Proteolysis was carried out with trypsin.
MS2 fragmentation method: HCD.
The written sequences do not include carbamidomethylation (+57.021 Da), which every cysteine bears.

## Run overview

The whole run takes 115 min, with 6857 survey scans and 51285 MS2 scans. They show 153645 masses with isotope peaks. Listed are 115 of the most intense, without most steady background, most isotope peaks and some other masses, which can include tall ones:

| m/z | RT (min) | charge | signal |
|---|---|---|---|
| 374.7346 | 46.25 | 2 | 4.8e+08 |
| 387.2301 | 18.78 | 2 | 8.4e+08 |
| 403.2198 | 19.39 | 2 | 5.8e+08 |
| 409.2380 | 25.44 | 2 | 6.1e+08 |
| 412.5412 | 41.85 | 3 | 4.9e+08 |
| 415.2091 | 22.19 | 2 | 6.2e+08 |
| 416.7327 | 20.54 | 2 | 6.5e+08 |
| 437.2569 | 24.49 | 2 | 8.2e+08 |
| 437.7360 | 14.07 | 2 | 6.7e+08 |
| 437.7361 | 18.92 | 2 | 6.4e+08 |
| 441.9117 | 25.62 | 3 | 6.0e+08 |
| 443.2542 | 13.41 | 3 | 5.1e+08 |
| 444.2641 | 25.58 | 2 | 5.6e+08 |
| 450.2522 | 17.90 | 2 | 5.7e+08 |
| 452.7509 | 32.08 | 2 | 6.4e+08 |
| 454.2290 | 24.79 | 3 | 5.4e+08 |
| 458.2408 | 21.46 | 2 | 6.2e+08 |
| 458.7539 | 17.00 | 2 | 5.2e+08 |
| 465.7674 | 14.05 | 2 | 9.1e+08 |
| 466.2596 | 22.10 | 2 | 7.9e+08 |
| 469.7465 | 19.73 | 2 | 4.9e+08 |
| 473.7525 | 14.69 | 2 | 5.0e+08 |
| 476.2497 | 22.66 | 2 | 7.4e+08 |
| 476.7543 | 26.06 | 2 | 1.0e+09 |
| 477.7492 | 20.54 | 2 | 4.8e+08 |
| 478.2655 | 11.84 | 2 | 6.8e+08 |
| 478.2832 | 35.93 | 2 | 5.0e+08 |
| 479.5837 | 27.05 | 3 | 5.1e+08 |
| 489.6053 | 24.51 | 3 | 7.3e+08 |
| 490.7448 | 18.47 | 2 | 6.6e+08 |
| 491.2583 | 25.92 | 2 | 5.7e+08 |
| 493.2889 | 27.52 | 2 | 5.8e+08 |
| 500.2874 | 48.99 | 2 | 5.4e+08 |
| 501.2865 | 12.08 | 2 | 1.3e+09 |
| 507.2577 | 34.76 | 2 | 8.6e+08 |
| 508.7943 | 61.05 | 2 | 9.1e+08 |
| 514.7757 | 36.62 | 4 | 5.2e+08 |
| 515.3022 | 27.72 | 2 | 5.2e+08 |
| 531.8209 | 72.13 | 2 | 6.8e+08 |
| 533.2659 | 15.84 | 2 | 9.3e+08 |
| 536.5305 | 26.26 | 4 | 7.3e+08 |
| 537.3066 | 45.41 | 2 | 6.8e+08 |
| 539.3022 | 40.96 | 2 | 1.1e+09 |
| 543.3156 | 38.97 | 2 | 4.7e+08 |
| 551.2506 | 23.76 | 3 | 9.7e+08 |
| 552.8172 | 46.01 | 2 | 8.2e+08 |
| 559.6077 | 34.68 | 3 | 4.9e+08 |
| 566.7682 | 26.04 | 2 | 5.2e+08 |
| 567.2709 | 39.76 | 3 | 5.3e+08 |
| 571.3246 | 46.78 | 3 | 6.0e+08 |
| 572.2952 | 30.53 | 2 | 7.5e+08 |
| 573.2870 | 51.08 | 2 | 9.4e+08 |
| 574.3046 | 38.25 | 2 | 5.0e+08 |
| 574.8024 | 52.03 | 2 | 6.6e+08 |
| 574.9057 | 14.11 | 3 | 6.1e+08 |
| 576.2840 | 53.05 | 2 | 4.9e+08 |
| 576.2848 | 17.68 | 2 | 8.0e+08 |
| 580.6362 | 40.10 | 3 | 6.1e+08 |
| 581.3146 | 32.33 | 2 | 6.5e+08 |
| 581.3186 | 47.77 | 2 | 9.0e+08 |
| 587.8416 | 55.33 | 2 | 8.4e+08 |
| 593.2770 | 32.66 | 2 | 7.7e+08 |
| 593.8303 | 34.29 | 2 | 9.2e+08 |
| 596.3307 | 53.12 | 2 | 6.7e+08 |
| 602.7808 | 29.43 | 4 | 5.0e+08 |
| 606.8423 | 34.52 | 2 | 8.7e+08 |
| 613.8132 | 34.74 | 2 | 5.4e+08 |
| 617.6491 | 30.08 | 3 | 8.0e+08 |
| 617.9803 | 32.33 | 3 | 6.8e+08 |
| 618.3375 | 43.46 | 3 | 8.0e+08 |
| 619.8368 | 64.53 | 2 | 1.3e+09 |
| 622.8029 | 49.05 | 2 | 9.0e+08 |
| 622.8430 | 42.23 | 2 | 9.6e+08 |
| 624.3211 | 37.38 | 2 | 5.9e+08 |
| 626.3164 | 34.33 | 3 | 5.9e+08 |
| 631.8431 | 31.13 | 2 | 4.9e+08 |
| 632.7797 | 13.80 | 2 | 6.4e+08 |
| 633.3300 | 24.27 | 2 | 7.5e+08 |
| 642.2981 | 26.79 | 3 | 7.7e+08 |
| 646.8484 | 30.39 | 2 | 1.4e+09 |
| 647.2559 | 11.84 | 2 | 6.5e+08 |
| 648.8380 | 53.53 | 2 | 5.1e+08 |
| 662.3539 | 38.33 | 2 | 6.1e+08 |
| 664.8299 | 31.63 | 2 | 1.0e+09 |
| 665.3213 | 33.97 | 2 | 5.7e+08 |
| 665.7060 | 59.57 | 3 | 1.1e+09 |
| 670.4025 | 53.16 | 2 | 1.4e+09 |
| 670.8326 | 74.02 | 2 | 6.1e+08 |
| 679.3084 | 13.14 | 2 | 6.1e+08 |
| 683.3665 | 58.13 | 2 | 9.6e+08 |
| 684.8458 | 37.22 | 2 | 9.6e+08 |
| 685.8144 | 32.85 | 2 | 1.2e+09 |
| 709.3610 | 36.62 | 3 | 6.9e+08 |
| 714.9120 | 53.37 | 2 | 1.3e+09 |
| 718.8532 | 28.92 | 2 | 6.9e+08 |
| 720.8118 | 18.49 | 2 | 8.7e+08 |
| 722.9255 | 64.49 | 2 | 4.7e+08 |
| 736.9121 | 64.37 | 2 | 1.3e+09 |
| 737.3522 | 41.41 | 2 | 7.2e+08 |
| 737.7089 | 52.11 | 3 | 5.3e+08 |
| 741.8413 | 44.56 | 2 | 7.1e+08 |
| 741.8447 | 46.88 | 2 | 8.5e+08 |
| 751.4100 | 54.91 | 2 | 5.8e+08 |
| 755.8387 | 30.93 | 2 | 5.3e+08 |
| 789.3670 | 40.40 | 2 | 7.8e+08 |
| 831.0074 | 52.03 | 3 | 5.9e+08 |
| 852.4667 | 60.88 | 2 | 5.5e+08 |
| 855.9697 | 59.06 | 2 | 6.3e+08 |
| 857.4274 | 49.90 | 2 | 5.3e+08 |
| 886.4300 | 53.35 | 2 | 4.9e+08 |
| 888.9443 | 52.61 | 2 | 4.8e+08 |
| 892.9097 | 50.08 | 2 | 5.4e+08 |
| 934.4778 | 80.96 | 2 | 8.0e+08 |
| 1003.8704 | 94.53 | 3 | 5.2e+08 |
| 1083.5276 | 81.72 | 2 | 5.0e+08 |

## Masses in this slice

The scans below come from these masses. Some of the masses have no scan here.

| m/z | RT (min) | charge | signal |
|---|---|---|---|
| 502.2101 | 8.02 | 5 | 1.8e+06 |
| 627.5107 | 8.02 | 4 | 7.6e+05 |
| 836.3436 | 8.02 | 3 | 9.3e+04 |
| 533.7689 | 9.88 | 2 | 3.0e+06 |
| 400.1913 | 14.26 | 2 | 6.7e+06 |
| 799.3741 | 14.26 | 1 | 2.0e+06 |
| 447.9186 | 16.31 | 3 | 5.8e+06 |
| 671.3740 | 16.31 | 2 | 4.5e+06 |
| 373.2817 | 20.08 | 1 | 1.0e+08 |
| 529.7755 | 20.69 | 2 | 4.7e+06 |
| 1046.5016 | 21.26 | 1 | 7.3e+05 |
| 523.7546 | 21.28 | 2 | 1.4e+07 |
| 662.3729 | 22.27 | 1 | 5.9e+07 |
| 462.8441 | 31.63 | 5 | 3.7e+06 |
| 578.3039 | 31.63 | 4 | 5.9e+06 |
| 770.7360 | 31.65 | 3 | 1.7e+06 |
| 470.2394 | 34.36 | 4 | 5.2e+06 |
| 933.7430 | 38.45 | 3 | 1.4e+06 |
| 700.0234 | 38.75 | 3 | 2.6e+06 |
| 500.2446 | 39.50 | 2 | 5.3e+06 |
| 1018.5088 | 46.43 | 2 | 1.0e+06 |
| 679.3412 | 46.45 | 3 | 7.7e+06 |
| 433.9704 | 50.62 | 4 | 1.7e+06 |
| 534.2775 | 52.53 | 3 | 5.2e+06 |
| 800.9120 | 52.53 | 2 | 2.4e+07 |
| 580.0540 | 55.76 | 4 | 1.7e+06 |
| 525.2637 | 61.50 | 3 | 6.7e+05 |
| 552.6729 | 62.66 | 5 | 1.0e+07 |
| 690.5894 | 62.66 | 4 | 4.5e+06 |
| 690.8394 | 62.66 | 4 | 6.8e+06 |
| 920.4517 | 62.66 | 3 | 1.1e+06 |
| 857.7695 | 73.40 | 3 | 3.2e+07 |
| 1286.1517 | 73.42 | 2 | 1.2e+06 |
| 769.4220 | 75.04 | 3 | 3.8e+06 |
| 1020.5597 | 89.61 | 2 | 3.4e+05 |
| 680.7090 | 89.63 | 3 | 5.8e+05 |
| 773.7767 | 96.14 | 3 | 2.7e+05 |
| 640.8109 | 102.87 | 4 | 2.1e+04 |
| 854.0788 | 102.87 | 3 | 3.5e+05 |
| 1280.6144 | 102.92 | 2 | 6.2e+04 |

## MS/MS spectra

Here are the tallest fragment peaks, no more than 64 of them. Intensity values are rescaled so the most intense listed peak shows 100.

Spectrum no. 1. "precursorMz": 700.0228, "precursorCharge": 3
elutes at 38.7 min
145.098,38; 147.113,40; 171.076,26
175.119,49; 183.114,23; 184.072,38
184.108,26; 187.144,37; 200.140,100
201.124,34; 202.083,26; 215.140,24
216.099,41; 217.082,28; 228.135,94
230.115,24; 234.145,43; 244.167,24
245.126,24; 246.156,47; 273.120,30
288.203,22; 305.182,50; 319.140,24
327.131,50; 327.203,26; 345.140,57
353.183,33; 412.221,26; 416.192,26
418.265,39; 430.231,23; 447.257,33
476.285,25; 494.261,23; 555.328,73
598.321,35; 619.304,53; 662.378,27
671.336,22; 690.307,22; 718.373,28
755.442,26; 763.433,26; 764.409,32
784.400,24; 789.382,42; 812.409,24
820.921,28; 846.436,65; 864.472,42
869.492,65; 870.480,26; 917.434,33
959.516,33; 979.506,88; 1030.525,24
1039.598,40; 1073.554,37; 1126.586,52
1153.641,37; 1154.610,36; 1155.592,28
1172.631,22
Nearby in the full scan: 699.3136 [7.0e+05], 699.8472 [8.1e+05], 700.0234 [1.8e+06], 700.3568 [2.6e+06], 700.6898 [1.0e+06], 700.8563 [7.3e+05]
Peak annotations: 147.113 y1 +K | 234.145 y2 +S | 305.182 y3 +A | 418.265 y4 +L | 555.328 y5 +H | 755.442 y7 +SL | 869.492 y8 +N | 1039.598 y10 +GL | 1153.641 y11 +N | 820.921 y16²⁺ | 230.115 b3 +AGT | 345.140 b4 +D | 201.124 y4-NH3²⁺ | 812.409 y16-NH3²⁺ | 327.131 b4-H2O | 273.120 int(SNA)
Candidates:
* AGTDINTSNANGLNSLHLASK [99%]

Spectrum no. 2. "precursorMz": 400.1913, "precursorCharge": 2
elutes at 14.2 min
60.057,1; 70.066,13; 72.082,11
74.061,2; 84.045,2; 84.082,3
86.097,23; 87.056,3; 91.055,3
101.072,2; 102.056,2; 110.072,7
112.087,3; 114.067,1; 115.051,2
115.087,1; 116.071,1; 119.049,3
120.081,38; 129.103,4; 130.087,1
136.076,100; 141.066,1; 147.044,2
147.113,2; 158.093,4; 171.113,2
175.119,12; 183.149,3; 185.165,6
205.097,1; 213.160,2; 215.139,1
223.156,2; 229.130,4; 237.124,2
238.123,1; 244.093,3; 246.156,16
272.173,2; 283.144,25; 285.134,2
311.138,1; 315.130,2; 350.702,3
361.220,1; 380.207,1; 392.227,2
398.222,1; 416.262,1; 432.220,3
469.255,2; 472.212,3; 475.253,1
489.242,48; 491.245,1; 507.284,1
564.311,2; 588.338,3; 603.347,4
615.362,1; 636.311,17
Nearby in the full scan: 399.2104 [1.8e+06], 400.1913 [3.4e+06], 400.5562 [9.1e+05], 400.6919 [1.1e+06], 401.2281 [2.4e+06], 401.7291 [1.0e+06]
Peak annotations: 175.119 y1 +R | 246.156 y2 +A | 432.220 y4 +GE | 489.242 y5 +G | 636.311 y6 +F | 311.138 b2 +YF | 158.093 y1-NH3 | 229.130 y2-NH3 | 472.212 y5-NH3 | 283.144 a2 | 87.056 int(GG-CO) | 115.051 int(GG) | 205.097 int(FG) | 244.093 int(GGE) | 315.130 int(GGEA) | 84.045 Imm-E-H2O | 102.056 Imm-E | 112.087 Imm-R-NH3 | 120.081 Imm-F | 136.076 Imm-Y
Candidates:
* YFGGEAR [99%]

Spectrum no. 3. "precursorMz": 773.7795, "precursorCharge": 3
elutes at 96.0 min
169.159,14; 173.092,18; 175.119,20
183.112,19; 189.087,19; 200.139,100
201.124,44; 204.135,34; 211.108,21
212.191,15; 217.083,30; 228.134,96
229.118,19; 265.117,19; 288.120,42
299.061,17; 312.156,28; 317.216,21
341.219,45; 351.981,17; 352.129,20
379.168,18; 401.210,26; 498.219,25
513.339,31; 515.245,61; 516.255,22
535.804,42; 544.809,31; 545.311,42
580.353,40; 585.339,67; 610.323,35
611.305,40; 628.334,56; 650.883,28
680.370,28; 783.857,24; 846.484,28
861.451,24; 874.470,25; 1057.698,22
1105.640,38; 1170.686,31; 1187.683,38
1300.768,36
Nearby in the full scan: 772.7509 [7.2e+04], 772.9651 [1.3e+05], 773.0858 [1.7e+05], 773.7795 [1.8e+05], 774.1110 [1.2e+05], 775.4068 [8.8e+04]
Peak annotations: no assignments
Candidates: none found

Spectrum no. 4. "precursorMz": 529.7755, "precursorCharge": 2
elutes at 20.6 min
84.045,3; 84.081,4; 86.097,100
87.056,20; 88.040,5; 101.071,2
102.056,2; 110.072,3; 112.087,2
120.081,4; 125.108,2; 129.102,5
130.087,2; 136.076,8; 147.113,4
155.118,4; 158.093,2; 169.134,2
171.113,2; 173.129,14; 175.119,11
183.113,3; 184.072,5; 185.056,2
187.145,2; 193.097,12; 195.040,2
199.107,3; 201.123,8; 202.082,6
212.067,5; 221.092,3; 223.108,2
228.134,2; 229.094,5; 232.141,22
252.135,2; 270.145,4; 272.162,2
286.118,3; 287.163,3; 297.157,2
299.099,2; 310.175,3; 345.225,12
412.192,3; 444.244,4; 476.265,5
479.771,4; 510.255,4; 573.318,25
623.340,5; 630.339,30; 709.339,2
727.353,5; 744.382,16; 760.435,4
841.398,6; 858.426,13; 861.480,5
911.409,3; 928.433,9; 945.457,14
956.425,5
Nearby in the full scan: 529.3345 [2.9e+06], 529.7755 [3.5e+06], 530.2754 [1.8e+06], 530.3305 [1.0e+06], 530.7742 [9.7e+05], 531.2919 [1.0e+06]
Peak annotations: 175.119 y1 +R | 232.141 y2 +G | 345.225 y3 +L | 476.265 y4 +M | 573.318 y5 +P | 287.163 y5²⁺ | 630.339 y6 +G | 744.382 y7 +N | 858.426 y8 +N | 945.457 y9 +S | 201.123 b2 +LS | 158.093 y1-NH3 | 727.353 y7-NH3 | 841.398 y8-NH3 | 928.433 y9-NH3 | 183.113 b2-H2O | 297.157 b3-H2O | 173.129 a2 | 171.113 int(LG) | 184.072 int(SN-H2O) | 202.082 int(SN) | 229.094 int(NN) | 86.097 Imm-L/I | 87.056 Imm-N | 112.087 Imm-R-NH3
Candidates:
* LSNNGPMLGR [99%]

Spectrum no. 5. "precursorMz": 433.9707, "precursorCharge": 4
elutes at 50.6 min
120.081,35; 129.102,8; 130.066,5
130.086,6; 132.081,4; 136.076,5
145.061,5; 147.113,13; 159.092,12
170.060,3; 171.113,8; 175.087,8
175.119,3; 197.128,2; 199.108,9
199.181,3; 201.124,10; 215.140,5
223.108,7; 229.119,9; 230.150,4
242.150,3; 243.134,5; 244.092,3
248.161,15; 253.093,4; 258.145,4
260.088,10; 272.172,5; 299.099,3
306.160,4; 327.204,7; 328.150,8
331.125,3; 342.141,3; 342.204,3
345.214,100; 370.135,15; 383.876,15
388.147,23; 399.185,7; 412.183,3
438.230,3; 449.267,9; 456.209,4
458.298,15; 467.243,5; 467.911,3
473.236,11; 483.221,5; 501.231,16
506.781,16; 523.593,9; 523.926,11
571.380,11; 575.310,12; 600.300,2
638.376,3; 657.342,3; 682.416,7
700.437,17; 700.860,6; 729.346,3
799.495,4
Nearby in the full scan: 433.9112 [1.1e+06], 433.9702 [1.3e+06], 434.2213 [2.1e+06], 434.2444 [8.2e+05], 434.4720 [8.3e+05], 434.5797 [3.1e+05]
Peak annotations: 175.119 y1 +R | 272.172 y2 +P | 449.267 y7²⁺ | 506.781 y8²⁺ +D | 575.310 y9²⁺ +H | 383.876 y9³⁺ | 438.230 y10³⁺ +Y | 467.243 y11³⁺ +S | 638.376 y5-NH3 | 306.160 a2 | 120.081 Imm-F | 136.076 Imm-Y | 159.092 Imm-W
Candidates:
* FWSYHDIENIRPR [99%]

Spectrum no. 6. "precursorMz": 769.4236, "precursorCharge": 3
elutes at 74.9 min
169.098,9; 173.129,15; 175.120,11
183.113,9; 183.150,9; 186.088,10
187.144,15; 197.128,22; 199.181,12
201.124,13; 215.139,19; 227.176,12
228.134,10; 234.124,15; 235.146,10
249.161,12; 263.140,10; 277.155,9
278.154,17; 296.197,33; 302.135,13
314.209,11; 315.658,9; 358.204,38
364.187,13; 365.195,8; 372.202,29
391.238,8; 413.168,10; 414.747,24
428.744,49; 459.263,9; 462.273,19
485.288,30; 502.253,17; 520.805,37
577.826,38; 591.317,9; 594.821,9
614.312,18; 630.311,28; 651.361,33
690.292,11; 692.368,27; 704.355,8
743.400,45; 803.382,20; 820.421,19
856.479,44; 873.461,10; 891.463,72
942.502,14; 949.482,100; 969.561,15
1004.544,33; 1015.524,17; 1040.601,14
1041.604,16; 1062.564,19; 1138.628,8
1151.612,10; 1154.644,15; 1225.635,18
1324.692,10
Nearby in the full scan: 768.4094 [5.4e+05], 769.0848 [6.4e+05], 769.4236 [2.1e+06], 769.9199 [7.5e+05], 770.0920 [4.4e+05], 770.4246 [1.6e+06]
Peak annotations: 278.154 y2 +MK | 391.238 y3 +L | 462.273 y4 +A | 591.317 y5 +E | 692.368 y6 +T | 820.421 y7 +Q | 891.463 y8 +A | 1004.544 y9 +L | 1151.612 y10 +F | 228.134 b3 +GGL | 365.195 b4 +H | 502.253 b5 +H | 630.311 b6 +Q | 315.658 b6²⁺ | 743.400 b7 +I | 372.202 b7²⁺ | 856.479 b8 +L | 428.744 b8²⁺ | 969.561 b9 +L | 485.288 b9²⁺ | 1040.601 b10 +A | 520.805 b10²⁺ | 1154.644 b11 +N | 577.826 b11²⁺ | 651.361 b12²⁺ +F | 873.461 y8-H2O | 186.088 int(AN) | 199.181 int(IL-CO) | 227.176 int(IL) | 302.135 int(TEA) | 1041.604 b10+i
Candidates:
* GGLHHQILLANFLAQTEALMK isolated at M+1 [99%]

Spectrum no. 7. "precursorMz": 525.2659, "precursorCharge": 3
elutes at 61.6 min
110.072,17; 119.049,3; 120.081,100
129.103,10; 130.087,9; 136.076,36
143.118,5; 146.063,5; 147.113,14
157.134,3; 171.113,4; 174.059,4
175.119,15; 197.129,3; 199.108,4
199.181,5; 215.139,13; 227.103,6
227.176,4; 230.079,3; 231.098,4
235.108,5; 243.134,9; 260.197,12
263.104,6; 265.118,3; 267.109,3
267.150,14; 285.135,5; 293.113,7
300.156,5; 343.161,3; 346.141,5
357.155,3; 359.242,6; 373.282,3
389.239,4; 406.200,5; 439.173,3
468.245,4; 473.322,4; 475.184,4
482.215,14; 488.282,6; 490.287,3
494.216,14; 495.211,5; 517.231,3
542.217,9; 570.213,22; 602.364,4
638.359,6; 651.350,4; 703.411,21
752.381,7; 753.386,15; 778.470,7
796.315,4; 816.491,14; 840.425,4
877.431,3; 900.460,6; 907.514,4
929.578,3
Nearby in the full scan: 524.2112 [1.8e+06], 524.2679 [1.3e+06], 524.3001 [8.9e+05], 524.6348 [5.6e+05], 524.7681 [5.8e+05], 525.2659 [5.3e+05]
Peak annotations: 147.113 y1 +K | 260.197 y2 +I | 373.282 y3 +L | 778.470 y6 +YEL | 907.514 y7 +E | 285.135 b2 +HF | 439.173 b4 +N(-nh3)G | 570.213 b5 +M | 796.315 b7 +PE | 129.103 y1-H2O | 130.087 y1-NH3 | 542.217 a5 | 199.108 int(PE-CO) | 199.181 int(LL-CO) | 215.139 int(EL-CO) | 227.103 int(PE) | 227.176 int(LL) | 243.134 int(EL) | 265.118 int(EY-CO) | 293.113 int(EY) | 406.200 int(YEL) | 110.072 Imm-H | 120.081 Imm-F | 136.076 Imm-Y
Candidates:
* HFN(-nh3)GMPEYELLIK [75%]

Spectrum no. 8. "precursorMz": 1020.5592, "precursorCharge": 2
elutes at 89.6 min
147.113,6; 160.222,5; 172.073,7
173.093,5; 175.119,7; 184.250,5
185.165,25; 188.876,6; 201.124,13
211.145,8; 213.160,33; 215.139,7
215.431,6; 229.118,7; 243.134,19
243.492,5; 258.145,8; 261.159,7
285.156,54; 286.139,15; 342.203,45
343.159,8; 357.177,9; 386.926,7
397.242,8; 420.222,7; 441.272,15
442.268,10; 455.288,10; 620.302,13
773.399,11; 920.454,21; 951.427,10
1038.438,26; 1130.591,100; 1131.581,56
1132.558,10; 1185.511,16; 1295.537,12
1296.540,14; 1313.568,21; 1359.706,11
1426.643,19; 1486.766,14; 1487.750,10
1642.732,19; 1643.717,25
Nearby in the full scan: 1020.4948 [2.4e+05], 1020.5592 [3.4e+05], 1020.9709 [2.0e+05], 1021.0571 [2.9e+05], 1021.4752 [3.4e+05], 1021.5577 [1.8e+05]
Peak annotations: 147.113 y1 +K | 920.454 y8 | 1130.591 y10 +PI | 1486.766 y13 +ENI | 213.160 b2 +VL | 342.203 b3 +E | 441.272 b4 +V | 201.124 y2-NH3 | 185.165 a2 | 357.177 int(LEN) | 455.288 int(LEVL)
Candidates:
* VLEVLENIPIFGSYTFAK [90%]
Probable co-eluting peptide: NGLISEIQFSSEDAEWSK [z=2] - 172.073 b2 | 285.156 b3 | 620.302 y5 | 1038.438 y9 | 1185.511 y10 | 1313.568 y11 | 1426.643 y12 | 1642.732 y14

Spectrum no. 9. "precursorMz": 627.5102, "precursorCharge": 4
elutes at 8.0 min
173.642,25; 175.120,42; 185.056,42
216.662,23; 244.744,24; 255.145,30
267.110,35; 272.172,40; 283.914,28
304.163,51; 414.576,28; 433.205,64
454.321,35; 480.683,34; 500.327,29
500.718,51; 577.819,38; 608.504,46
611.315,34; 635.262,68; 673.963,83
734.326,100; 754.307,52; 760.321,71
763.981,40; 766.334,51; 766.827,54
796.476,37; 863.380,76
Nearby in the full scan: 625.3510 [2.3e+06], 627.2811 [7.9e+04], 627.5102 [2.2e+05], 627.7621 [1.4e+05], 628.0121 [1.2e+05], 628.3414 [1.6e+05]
Peak annotations: 175.120 y1 +R | 304.163 y2 +E | 433.205 y3 +E | 635.262 y5 +SD | 734.326 y6 +V | 863.380 y7 +E | 500.718 y8²⁺ +H | 766.334 y12²⁺ | 673.963 y16³⁺ | 754.307 b12²⁺ | 267.110 int(EH)
Candidates:
* DNEEHHVDHQEHHEVSDEER [90%]

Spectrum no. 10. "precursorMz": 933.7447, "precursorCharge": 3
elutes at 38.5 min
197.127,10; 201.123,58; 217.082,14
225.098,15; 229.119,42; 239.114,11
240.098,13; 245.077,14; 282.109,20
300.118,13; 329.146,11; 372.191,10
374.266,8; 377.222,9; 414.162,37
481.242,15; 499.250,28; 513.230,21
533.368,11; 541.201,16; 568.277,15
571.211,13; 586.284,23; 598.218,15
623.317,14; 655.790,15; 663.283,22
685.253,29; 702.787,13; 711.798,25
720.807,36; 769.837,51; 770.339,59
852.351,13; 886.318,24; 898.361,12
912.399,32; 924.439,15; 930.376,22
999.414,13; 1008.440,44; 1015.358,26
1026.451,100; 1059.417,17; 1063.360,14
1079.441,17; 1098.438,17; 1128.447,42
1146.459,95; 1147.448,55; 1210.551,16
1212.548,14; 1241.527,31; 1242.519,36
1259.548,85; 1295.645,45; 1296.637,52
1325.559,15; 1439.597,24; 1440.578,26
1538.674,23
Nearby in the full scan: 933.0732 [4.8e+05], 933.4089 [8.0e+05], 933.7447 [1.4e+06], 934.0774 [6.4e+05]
Peak annotations: 499.250 y4 | 586.284 y5 +S | 930.376 y8 +NDD | 1059.417 y9 +E | 1146.459 y10 +S | 1259.548 y11 +I | 229.119 b2 +EV | 623.317 b6 | 912.399 b9 +SSD | 1026.451 b10 +N | 1210.551 b12 +PS | 1325.559 b13 +D | 663.283 b13²⁺ | 1439.597 b14 +N | 1538.674 b15 +V | 769.837 b15²⁺ | 481.242 y4-H2O | 568.277 y5-H2O | 1128.447 y10-H2O | 1241.527 y11-H2O | 1242.519 y11-NH3 | 1079.441 y20-NH3²⁺ | 1008.440 b10-H2O | 711.798 b14-NH3²⁺ | 201.123 a2 | 217.082 int(SE) | 225.098 int(HS) | 239.114 int(HT) | 282.109 int(PSD-H2O) | 300.118 int(PSD) | 329.146 int(DNV) | 414.162 int(SDNP) | 513.230 int(PSDNV) | 770.339 b15²⁺+i
Candidates:
* EVISGHSSDNPSDNVISENDDSHTEL isolated at M+2 [99%]

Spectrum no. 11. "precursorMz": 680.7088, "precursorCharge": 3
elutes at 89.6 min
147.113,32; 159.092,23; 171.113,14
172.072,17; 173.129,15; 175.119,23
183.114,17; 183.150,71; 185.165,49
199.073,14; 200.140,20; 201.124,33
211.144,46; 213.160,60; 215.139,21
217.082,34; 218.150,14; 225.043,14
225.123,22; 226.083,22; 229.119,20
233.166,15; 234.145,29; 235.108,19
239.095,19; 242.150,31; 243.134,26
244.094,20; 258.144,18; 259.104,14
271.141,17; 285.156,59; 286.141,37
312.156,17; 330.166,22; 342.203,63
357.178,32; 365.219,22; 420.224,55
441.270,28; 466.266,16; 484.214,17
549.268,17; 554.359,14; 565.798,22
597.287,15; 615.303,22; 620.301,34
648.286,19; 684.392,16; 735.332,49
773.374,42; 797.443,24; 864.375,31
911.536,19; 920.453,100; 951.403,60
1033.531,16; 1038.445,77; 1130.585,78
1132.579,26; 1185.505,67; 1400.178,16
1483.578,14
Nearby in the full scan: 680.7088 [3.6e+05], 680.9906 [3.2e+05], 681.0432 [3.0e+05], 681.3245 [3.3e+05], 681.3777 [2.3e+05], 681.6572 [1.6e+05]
Same neutral mass as scan 8, in a different charge state and at about the same time. The peaks in common include that scan's b2, b3, b4, y1, y8 and y10.
Peak annotations: 147.113 y1 +K | 218.150 y2 +A | 365.219 y3 +F | 183.114 y3²⁺ | 466.266 y4 +T | 773.374 y7 +GSY | 920.453 y8 +F | 1033.531 y9 +I | 1130.585 y10 +P | 565.798 y10²⁺ | 213.160 b2 +VL | 342.203 b3 +E | 441.270 b4 +V | 554.359 b5 +L | 797.443 b7 +EN | 200.140 y2-H2O | 201.124 y2-NH3 | 225.123 y4-NH3²⁺ | 185.165 a2 | 357.178 int(LEN)
Candidates:
* VLEVLENIPIFGSYTFAK [99%]

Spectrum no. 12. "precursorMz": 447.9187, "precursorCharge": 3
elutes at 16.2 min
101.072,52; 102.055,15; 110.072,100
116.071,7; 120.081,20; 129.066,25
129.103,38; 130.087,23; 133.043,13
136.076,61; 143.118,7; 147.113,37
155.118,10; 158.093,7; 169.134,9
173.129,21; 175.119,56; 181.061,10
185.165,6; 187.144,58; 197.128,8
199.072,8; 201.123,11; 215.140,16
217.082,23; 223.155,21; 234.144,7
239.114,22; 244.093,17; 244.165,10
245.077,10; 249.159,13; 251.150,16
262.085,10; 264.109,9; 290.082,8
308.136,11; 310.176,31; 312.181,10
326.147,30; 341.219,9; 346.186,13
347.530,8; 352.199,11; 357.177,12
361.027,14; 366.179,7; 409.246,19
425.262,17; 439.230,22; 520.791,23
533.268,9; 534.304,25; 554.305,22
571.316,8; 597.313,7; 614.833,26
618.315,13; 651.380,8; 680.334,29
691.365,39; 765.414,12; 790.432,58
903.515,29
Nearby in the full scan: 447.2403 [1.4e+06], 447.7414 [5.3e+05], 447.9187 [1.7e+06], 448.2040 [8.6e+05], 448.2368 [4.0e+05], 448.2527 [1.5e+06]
Peak annotations: 175.119 y1 +R | 312.181 y2 +H | 425.262 y3 +L | 554.305 y4 +E | 691.365 y5 +H | 346.186 y5²⁺ | 790.432 y6 +V | 903.515 y7 +I | 520.791 y8²⁺ +H | 347.530 y8³⁺ | 571.316 y9²⁺ +T | 614.833 y10²⁺ +S | 201.123 b2 +IS | 439.230 b4 +TH | 651.380 b6 +IV | 158.093 y1-NH3 | 534.304 b5-H2O | 173.129 a2 | 308.136 int(STH-H2O) | 326.147 int(STH) | 352.199 int(THI) | 366.179 int(VHE) | 102.055 Imm-E | 110.072 Imm-H
Candidates:
* ISTHIVHELHR [99%]

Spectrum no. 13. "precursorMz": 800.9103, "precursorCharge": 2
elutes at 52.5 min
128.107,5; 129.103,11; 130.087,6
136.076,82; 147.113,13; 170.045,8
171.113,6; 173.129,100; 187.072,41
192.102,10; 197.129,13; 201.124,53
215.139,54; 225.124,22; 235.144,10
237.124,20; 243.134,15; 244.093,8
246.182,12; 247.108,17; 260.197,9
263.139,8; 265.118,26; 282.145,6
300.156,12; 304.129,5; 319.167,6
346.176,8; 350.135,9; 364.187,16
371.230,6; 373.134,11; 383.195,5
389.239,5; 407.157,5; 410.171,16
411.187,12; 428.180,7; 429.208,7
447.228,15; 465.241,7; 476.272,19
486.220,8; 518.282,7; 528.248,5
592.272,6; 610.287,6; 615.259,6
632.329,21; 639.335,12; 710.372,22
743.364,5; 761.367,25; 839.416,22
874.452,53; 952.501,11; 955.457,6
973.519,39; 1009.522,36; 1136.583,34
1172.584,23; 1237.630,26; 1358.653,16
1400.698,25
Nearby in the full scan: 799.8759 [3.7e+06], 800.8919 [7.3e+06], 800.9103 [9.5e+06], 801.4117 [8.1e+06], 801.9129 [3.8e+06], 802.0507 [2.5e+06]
Peak annotations: 147.113 y1 +K | 260.197 y2 +L | 389.239 y3 +E | 518.282 y4 +E | 632.329 y5 +N | 761.367 y6 +E | 874.452 y7 +L | 973.519 y8 +V | 1136.583 y9 +Y | 1237.630 y10 +T | 1400.698 y11 +Y | 201.124 b2 +TV | 364.187 b3 +Y | 129.103 y1-H2O | 130.087 y1-NH3 | 371.230 y3-H2O | 743.364 y6-H2O | 346.176 b3-H2O | 447.228 b4-H2O | 610.287 b5-H2O | 173.129 a2 | 215.139 int(LE-CO) | 225.124 int(LE-H2O) | 235.144 int(VY-CO) | 237.124 int(YT-CO) | 243.134 int(LE) | 244.093 int(EN) | 247.108 int(YT-H2O) | 263.139 int(VY) | 265.118 int(YT) | 373.134 int(ENE) | 410.171 int(YTY-H2O) | 428.180 int(YTY) | 486.220 int(LENE) | 136.076 Imm-Y
Candidates:
* TVYTYVLENEELK [99%]

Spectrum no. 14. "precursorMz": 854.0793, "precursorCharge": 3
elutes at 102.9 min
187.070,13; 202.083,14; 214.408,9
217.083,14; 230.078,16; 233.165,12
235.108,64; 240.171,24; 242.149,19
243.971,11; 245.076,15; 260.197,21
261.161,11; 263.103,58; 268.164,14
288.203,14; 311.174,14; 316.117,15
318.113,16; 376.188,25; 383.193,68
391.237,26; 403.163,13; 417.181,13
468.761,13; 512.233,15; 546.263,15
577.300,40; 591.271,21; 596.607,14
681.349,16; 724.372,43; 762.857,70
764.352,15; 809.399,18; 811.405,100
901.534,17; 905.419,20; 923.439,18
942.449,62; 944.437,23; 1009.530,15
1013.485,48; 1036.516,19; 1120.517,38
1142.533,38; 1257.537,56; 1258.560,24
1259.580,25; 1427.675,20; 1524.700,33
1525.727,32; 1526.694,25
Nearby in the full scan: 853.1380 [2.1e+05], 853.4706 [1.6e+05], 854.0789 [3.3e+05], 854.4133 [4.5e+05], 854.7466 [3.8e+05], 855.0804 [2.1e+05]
Peak annotations: 260.197 y2 +IK | 391.237 y3 +M | 577.300 y5 +GE | 724.372 y6 +F | 811.405 y7 +S | 942.449 y8 +M | 1013.485 y9 +A | 1142.533 y10 +E | 1257.537 y11 +D | 1427.675 y13 +GI | 1524.700 y14 +P | 762.857 y14²⁺ | 263.103 b2 +DF | 376.188 b3 +L | 591.271 b5 +QS | 809.399 b7 +FA | 923.439 b9 +GG | 1036.516 b10 +L | 905.419 b9-H2O | 235.108 a2 | 187.070 int(GE) | 217.083 int(DE-CO) | 233.165 int(FL-CO) | 242.149 int(LQ) | 245.076 int(DE) | 261.161 int(FL) | 268.164 int(GLP) | 316.117 int(DEA) | 318.113 int(GEM) | 383.193 int(PGID) | 512.233 int(PGIDE)
Candidates:
* DFLQSFAGGLPGIDEAMSFGEMIK [99%]

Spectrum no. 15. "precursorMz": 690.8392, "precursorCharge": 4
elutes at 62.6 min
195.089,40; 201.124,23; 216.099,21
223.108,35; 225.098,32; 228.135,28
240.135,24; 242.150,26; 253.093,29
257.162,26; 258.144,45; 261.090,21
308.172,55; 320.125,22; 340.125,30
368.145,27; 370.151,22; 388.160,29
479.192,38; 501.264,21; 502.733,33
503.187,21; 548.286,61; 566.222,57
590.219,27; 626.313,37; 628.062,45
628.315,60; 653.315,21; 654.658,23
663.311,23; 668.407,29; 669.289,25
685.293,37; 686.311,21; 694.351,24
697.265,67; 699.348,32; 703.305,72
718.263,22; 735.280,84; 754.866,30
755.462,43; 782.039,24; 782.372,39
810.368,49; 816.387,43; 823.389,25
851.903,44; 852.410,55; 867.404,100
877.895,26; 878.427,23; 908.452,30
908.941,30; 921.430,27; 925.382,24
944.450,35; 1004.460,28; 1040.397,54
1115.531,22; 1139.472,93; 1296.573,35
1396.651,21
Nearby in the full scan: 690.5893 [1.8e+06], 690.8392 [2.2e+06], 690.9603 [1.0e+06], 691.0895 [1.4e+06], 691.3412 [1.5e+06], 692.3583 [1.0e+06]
Peak annotations: 548.286 y4 | 663.311 y5 +D | 810.368 y6 +F | 867.404 y7 +G | 1004.460 y8 +H | 502.733 y8²⁺ | 1296.573 y10 +YE | 754.866 y12²⁺ +LV | 823.389 y13²⁺ +H | 851.903 y14²⁺ +G | 908.452 y15²⁺ +I | 628.062 y21⁴⁺ | 388.160 b3 +YSH | 503.187 b4 +D | 590.219 b5 +S | 703.305 b6 +I | 816.387 b7 +I | 944.450 b8 +Q | 626.313 b11²⁺ +IGH | 878.427 b15²⁺ | 257.162 y2-H2O | 258.144 y2-NH3 | 370.151 b3-H2O | 685.293 b6-H2O | 223.108 a2 | 308.172 int(IGH) | 320.125 int(GFD) | 340.125 int(SHD) | 628.315 y21⁴⁺+i | 852.410 y14²⁺+i
Candidates:
* YSHDSIIQIGHLVYEHGFDCLQK isolated at M+1 [99%]

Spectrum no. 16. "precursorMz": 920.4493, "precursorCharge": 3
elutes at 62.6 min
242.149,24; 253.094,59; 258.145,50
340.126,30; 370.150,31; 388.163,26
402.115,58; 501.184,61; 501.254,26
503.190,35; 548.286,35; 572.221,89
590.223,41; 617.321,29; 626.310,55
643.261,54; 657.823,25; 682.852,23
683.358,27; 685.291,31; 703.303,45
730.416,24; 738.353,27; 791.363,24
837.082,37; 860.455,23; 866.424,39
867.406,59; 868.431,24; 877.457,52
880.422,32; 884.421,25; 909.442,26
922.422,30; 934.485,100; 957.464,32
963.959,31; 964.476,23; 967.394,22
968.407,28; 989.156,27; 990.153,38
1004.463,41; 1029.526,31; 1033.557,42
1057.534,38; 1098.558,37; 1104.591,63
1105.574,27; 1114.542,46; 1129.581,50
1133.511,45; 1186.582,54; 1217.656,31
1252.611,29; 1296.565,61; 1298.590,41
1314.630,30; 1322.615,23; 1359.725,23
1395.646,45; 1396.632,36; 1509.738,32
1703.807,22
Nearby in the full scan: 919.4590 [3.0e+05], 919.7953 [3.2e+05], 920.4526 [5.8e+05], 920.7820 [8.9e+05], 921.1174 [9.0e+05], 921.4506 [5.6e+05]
Peak annotations: 548.286 y4 | 867.406 y7 +GFD | 1004.463 y8 +H | 1133.511 y9 +E | 1296.565 y10 +Y | 1395.646 y11 +V | 1186.582 y20²⁺ | 837.082 y21³⁺ +H | 388.163 b3 +YSH | 503.190 b4 +D | 590.223 b5 +S | 703.303 b6 +I | 1057.534 b9 +IQI | 1114.542 b10 +G | 626.310 b11²⁺ +H | 682.852 b12²⁺ +L | 258.145 y2-NH3 | 963.959 y16-NH3²⁺ | 370.150 b3-H2O | 685.291 b6-H2O | 1298.590 b22-NH3²⁺ | 340.126 int(SHD) | 683.358 b12²⁺+i
Candidates:
* YSHDSIIQIGHLVYEHGFDCLQK [99%]

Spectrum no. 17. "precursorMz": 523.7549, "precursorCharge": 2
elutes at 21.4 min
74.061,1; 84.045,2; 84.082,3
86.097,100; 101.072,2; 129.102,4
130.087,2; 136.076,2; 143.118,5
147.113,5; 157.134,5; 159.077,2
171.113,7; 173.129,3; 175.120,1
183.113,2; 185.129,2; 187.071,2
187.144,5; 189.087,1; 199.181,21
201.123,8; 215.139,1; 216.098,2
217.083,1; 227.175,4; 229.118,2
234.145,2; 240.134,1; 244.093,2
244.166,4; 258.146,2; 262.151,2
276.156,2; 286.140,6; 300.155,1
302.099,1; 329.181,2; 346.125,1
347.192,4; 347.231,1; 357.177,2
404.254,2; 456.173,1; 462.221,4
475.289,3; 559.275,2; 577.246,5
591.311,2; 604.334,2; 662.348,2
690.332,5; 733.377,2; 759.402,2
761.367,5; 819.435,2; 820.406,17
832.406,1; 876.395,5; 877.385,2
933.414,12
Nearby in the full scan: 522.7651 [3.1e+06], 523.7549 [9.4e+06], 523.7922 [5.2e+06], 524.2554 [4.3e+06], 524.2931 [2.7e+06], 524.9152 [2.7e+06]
Peak annotations: 147.113 y1 +K | 276.156 y2 +E | 347.192 y3 +A | 462.221 y4 +D | 577.246 y5 +D | 690.332 y6 +L | 761.367 y7 +A | 876.395 y8 +D | 933.414 y9 +G | 171.113 b2 +LG | 286.140 b3 +D | 357.177 b4 +A | 129.102 y1-H2O | 130.087 y1-NH3 | 329.181 y3-H2O | 143.118 a2 | 258.146 a3 | 157.134 int(AL-CO) | 159.077 int(DA-CO) | 185.129 int(AL) | 187.071 int(DA) | 201.123 int(LD-CO) | 229.118 int(LD) | 244.093 int(GDA) | 300.155 int(DAL) | 302.099 int(DDA) | 84.045 Imm-E-H2O | 84.082 Imm-K-NH3 | 86.097 Imm-L/I
Candidates:
* LGDALDDAEK [99%]

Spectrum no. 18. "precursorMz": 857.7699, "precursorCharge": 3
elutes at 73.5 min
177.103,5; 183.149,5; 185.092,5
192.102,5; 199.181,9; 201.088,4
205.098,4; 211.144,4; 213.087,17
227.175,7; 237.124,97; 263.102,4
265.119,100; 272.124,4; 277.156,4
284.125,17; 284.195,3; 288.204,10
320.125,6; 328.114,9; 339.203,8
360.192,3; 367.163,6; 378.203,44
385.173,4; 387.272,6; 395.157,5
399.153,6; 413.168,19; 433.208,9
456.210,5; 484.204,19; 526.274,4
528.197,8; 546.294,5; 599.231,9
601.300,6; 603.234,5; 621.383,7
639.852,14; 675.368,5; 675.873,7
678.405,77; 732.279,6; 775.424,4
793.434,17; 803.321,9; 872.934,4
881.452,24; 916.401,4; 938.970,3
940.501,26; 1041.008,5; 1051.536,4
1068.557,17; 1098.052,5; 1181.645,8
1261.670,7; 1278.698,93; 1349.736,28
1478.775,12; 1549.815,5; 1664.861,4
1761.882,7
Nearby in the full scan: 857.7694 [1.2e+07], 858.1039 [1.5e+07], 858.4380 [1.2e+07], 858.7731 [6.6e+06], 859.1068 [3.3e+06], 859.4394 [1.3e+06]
Peak annotations: 288.204 y2 +IR | 387.272 y3 +V | 621.383 y5 +PH | 678.405 y6 +G | 793.434 y7 +D | 940.501 y8 +F | 1068.557 y9 +Q | 1181.645 y10 +L | 1278.698 y11 +P | 639.852 y11²⁺ | 1349.736 y12 +A | 675.368 y12²⁺ | 1478.775 y13 +E | 1549.815 y14 +A | 1761.882 y16 +PD | 881.452 y16²⁺ | 938.970 y17²⁺ +D | 1041.008 y19²⁺ +GF | 265.119 b2 +TY | 378.203 b3 +L | 1051.536 y9-NH3 | 526.274 y9-NH3²⁺ | 1261.670 y11-NH3 | 872.934 y16-NH3²⁺ | 360.192 b3-H2O | 237.124 a2 | 177.103 int(GF-CO) | 183.149 int(PL-CO) | 185.092 int(DP-CO) | 199.181 int(LL-CO) | 201.088 int(AE) | 205.098 int(GF) | 211.144 int(PL) | 213.087 int(DP) | 227.175 int(LL) | 263.102 int(FD) | 272.124 int(AEA) | 277.156 int(YL) | 284.125 int(PDA) | 284.195 int(LLG) | 320.125 int(GFD) | 328.114 int(DPD) | 339.203 int(PLQ) | 399.153 int(DPDA) | 413.168 int(PDAE) | 433.208 int(LGFD) | 484.204 int(PDAEA) | 601.300 int(PLQFD) | 675.873 y12²⁺+i
Candidates:
* TYLLGFDPDAEAPLQFDGPHVIR [99%]

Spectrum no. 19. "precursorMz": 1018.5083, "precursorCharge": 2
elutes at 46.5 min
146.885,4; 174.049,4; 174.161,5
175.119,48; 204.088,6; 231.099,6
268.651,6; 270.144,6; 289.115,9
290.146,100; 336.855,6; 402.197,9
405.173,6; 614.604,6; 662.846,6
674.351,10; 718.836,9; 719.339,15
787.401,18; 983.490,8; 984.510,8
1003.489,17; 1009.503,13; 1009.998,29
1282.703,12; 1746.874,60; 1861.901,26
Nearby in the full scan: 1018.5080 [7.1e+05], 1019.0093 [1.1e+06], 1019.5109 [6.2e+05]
Peak annotations: 175.119 y1 +R | 290.146 y2 +D | 405.173 y3 +D | 787.401 y7 | 674.351 y12²⁺ | 289.115 b3 +SSN | 402.197 b4 +I | 1746.874 b17 | 1861.901 b18 +D | 983.490 y9-NH3 | 1009.503 prec-H2O²⁺ | 1009.998 prec-NH3²⁺ | 270.144 int(PAT)
Candidates:
* SSNIASEFSIGRPATIDDR [90%]

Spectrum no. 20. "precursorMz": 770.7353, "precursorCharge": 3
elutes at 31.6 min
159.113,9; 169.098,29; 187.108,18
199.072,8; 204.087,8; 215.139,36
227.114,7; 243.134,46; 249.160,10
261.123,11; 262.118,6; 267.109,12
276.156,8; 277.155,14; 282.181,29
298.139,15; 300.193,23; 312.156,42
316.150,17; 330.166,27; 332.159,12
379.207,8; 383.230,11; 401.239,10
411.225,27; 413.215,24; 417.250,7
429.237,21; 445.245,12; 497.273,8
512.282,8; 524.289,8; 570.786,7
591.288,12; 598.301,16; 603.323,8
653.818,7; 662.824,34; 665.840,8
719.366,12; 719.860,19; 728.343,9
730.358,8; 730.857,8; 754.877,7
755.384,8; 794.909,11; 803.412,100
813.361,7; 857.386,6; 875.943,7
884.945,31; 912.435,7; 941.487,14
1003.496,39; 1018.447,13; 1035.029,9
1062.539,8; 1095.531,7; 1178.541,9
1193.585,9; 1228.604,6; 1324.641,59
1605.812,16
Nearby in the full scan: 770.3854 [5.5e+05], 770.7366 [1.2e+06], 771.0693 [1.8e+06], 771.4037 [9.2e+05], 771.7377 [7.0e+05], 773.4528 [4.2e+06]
Peak annotations: 276.156 y2 +EK | 413.215 y3 +H | 512.282 y4 +V | 1003.496 y8 | 570.786 y9²⁺ +H | 1324.641 y11 +PS | 662.824 y11²⁺ | 719.366 y12²⁺ +L | 1605.812 y14 +PA | 803.412 y14²⁺ | 884.945 y15²⁺ +Y | 941.487 y16²⁺ +L | 243.134 b2 +IE | 330.166 b3 +S | 429.237 b4 +V | 653.818 y11-H2O²⁺ | 875.943 y15-H2O²⁺ | 312.156 b3-H2O | 411.225 b4-H2O | 215.139 a2 | 401.239 a4 | 159.113 int(SV-CO) | 169.098 int(PA) | 187.108 int(SV) | 249.160 int(LY-CO) | 261.123 int(YP) | 267.109 int(HE) | 277.155 int(LY) | 282.181 int(PAL) | 298.139 int(ESV-H2O) | 300.193 int(SVL) | 316.150 int(ESV) | 332.159 int(YPA) | 445.245 int(LYPA) | 591.288 int(PQHEV) | 603.323 int(PALPSH)
Candidates:
* IESVLYPALPSHPQHEVHEK [99%]

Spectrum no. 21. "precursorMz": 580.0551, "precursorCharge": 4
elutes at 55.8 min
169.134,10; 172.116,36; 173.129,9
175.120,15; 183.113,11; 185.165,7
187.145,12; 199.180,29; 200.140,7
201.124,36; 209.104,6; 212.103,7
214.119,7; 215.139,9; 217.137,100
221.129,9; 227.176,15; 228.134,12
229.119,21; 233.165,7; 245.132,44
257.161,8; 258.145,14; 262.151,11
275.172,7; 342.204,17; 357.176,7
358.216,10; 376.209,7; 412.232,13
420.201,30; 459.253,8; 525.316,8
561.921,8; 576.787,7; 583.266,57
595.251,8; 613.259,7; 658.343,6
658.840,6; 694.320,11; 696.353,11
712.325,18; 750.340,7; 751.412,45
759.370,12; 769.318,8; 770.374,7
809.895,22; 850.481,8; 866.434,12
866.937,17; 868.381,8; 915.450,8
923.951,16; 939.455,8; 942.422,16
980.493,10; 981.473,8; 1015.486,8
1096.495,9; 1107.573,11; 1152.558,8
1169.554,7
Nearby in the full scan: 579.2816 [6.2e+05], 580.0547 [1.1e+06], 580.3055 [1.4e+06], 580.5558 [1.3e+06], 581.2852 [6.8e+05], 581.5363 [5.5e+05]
Peak annotations: 275.172 y2 +QK | 412.232 y3 +H | 525.316 y4 +L | 751.412 y6 +PE | 376.209 y6²⁺ | 850.481 y7 +V | 1107.573 y9 +EQ | 658.343 y11²⁺ +AH | 759.370 y13²⁺ +SD | 809.895 y14²⁺ +T | 866.434 y15²⁺ +L | 923.951 y16²⁺ +D | 980.493 y17²⁺ +L | 245.132 b2 +MI | 358.216 b3 +I | 257.161 y2-H2O | 258.145 y2-NH3 | 217.137 a2 | 342.204 int(ILD) | 357.176 int(EQV) | 658.840 y11²⁺+i | 866.937 y15²⁺+i
Candidates:
* MIILDLTSDAHEQVPELHQK [99%]
Probable co-eluting peptide: TEHGSTVVQNVNIDMIYGGMR [z=4] - 175.120 y1 | 420.201 y4 | 583.266 y5 | 613.259 b6 | 696.353 y6 | 712.325 b7 | 939.455 b9 | 942.422 y8

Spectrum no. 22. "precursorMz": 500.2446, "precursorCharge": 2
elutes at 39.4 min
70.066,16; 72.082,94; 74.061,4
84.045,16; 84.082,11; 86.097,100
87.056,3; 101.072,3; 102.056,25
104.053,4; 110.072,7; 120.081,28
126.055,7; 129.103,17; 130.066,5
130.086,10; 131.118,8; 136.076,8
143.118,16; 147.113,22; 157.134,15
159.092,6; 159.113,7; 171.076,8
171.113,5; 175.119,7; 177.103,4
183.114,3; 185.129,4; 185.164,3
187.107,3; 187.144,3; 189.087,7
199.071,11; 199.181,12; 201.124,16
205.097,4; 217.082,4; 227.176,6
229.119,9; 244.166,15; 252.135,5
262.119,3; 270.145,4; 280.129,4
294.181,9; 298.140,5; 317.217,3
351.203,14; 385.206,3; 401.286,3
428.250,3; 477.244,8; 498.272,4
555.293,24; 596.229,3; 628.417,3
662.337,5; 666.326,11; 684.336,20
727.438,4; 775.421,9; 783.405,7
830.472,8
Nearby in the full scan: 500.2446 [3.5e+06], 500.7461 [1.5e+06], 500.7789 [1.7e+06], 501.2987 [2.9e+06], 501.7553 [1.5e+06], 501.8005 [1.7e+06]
Peak annotations: 147.113 y1 +K | 294.181 y2 +F | 351.203 y3 +G | 498.272 y4 +F | 555.293 y5 +G | 684.336 y6 +E | 783.405 y7 +V | 217.082 b2 +ES | 129.103 y1-H2O | 130.086 y1-NH3 | 666.326 y6-H2O | 199.071 b2-H2O | 298.140 b3-H2O | 102.056 a1 | 189.087 a2 | 159.113 int(SV-CO) | 177.103 int(GF-CO) | 187.107 int(SV) | 201.124 int(VE-CO) | 205.097 int(GF) | 229.119 int(VE) | 262.119 int(GFG) | 72.082 Imm-V | 84.045 Imm-E-H2O | 84.082 Imm-K-NH3 | 120.081 Imm-F
Candidates:
* ESVEGFGFK [99%]

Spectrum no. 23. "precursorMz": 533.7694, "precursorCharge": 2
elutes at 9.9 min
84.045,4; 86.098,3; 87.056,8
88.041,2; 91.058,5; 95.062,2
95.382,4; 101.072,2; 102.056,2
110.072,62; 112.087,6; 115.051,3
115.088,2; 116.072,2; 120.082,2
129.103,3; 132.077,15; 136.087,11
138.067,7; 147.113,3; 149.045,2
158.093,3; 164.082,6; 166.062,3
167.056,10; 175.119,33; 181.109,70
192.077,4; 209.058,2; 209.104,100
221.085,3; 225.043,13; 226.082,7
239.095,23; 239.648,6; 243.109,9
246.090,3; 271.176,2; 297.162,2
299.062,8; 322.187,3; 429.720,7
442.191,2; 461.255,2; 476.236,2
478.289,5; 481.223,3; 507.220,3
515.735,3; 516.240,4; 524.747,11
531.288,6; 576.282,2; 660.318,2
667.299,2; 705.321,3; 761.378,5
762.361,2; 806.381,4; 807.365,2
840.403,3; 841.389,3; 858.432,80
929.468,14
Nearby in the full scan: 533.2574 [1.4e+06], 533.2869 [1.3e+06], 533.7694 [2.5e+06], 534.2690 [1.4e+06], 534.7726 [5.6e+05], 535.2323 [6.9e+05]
Peak annotations: 175.119 y1 +R | 531.288 y4 +NLE | 761.378 y6 +TE | 858.432 y7 +P | 429.720 y7²⁺ | 929.468 y8 +A | 209.104 b2 +HA | 158.093 y1-NH3 | 181.109 a2 | 442.191 int(PTEN) | 84.045 Imm-E-H2O | 86.098 Imm-L/I | 87.056 Imm-N | 102.056 Imm-E | 110.072 Imm-H | 112.087 Imm-R-NH3
Candidates:
* HAPTENLER [99%]

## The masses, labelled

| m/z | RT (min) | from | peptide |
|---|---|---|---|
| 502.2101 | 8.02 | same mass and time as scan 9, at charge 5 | DNEEHHVDHQEHHEVSDEER |
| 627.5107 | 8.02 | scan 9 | DNEEHHVDHQEHHEVSDEER |
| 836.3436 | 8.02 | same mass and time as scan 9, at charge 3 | DNEEHHVDHQEHHEVSDEER |
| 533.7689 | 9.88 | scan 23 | HAPTENLER |
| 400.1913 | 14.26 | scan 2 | YFGGEAR |
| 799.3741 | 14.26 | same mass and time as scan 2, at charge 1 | YFGGEAR |
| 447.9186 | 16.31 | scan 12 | ISTHIVHELHR |
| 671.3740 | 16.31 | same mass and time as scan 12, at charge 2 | ISTHIVHELHR |
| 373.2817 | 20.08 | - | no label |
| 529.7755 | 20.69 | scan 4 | LSNNGPMLGR |
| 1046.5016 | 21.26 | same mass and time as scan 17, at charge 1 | LGDALDDAEK |
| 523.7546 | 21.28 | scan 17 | LGDALDDAEK |
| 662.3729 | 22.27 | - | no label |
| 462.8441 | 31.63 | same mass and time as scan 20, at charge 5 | IESVLYPALPSHPQHEVHEK |
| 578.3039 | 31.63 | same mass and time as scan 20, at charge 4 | IESVLYPALPSHPQHEVHEK |
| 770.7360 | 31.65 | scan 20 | IESVLYPALPSHPQHEVHEK |
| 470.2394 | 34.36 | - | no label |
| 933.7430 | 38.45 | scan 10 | EVISGHSSDNPSDNVISENDDSHTEL isolated at M+2 |
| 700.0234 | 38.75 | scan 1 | AGTDINTSNANGLNSLHLASK |
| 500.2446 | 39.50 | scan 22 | ESVEGFGFK |
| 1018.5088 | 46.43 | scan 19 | SSNIASEFSIGRPATIDDR |
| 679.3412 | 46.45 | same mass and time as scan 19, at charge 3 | SSNIASEFSIGRPATIDDR |
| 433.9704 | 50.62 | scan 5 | FWSYHDIENIRPR |
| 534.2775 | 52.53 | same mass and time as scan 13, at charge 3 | TVYTYVLENEELK |
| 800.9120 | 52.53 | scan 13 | TVYTYVLENEELK |
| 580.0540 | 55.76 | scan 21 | MIILDLTSDAHEQVPELHQK |
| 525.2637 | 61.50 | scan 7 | HFN(-nh3)GMPEYELLIK (uncertain) |
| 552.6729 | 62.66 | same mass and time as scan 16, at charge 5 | YSHDSIIQIGHLVYEHGFDCLQK |
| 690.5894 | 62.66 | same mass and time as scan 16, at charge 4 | YSHDSIIQIGHLVYEHGFDCLQK |
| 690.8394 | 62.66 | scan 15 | YSHDSIIQIGHLVYEHGFDCLQK isolated at M+1 |
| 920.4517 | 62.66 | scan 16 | YSHDSIIQIGHLVYEHGFDCLQK |
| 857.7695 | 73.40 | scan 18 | TYLLGFDPDAEAPLQFDGPHVIR |
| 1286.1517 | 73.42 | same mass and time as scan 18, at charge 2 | TYLLGFDPDAEAPLQFDGPHVIR |
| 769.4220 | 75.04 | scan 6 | GGLHHQILLANFLAQTEALMK isolated at M+1 |
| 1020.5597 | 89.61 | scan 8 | VLEVLENIPIFGSYTFAK |
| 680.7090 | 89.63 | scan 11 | VLEVLENIPIFGSYTFAK |
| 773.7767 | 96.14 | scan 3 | no label |
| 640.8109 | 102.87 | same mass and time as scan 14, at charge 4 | DFLQSFAGGLPGIDEAMSFGEMIK |
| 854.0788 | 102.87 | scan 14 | DFLQSFAGGLPGIDEAMSFGEMIK |
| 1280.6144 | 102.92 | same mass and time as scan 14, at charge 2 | DFLQSFAGGLPGIDEAMSFGEMIK |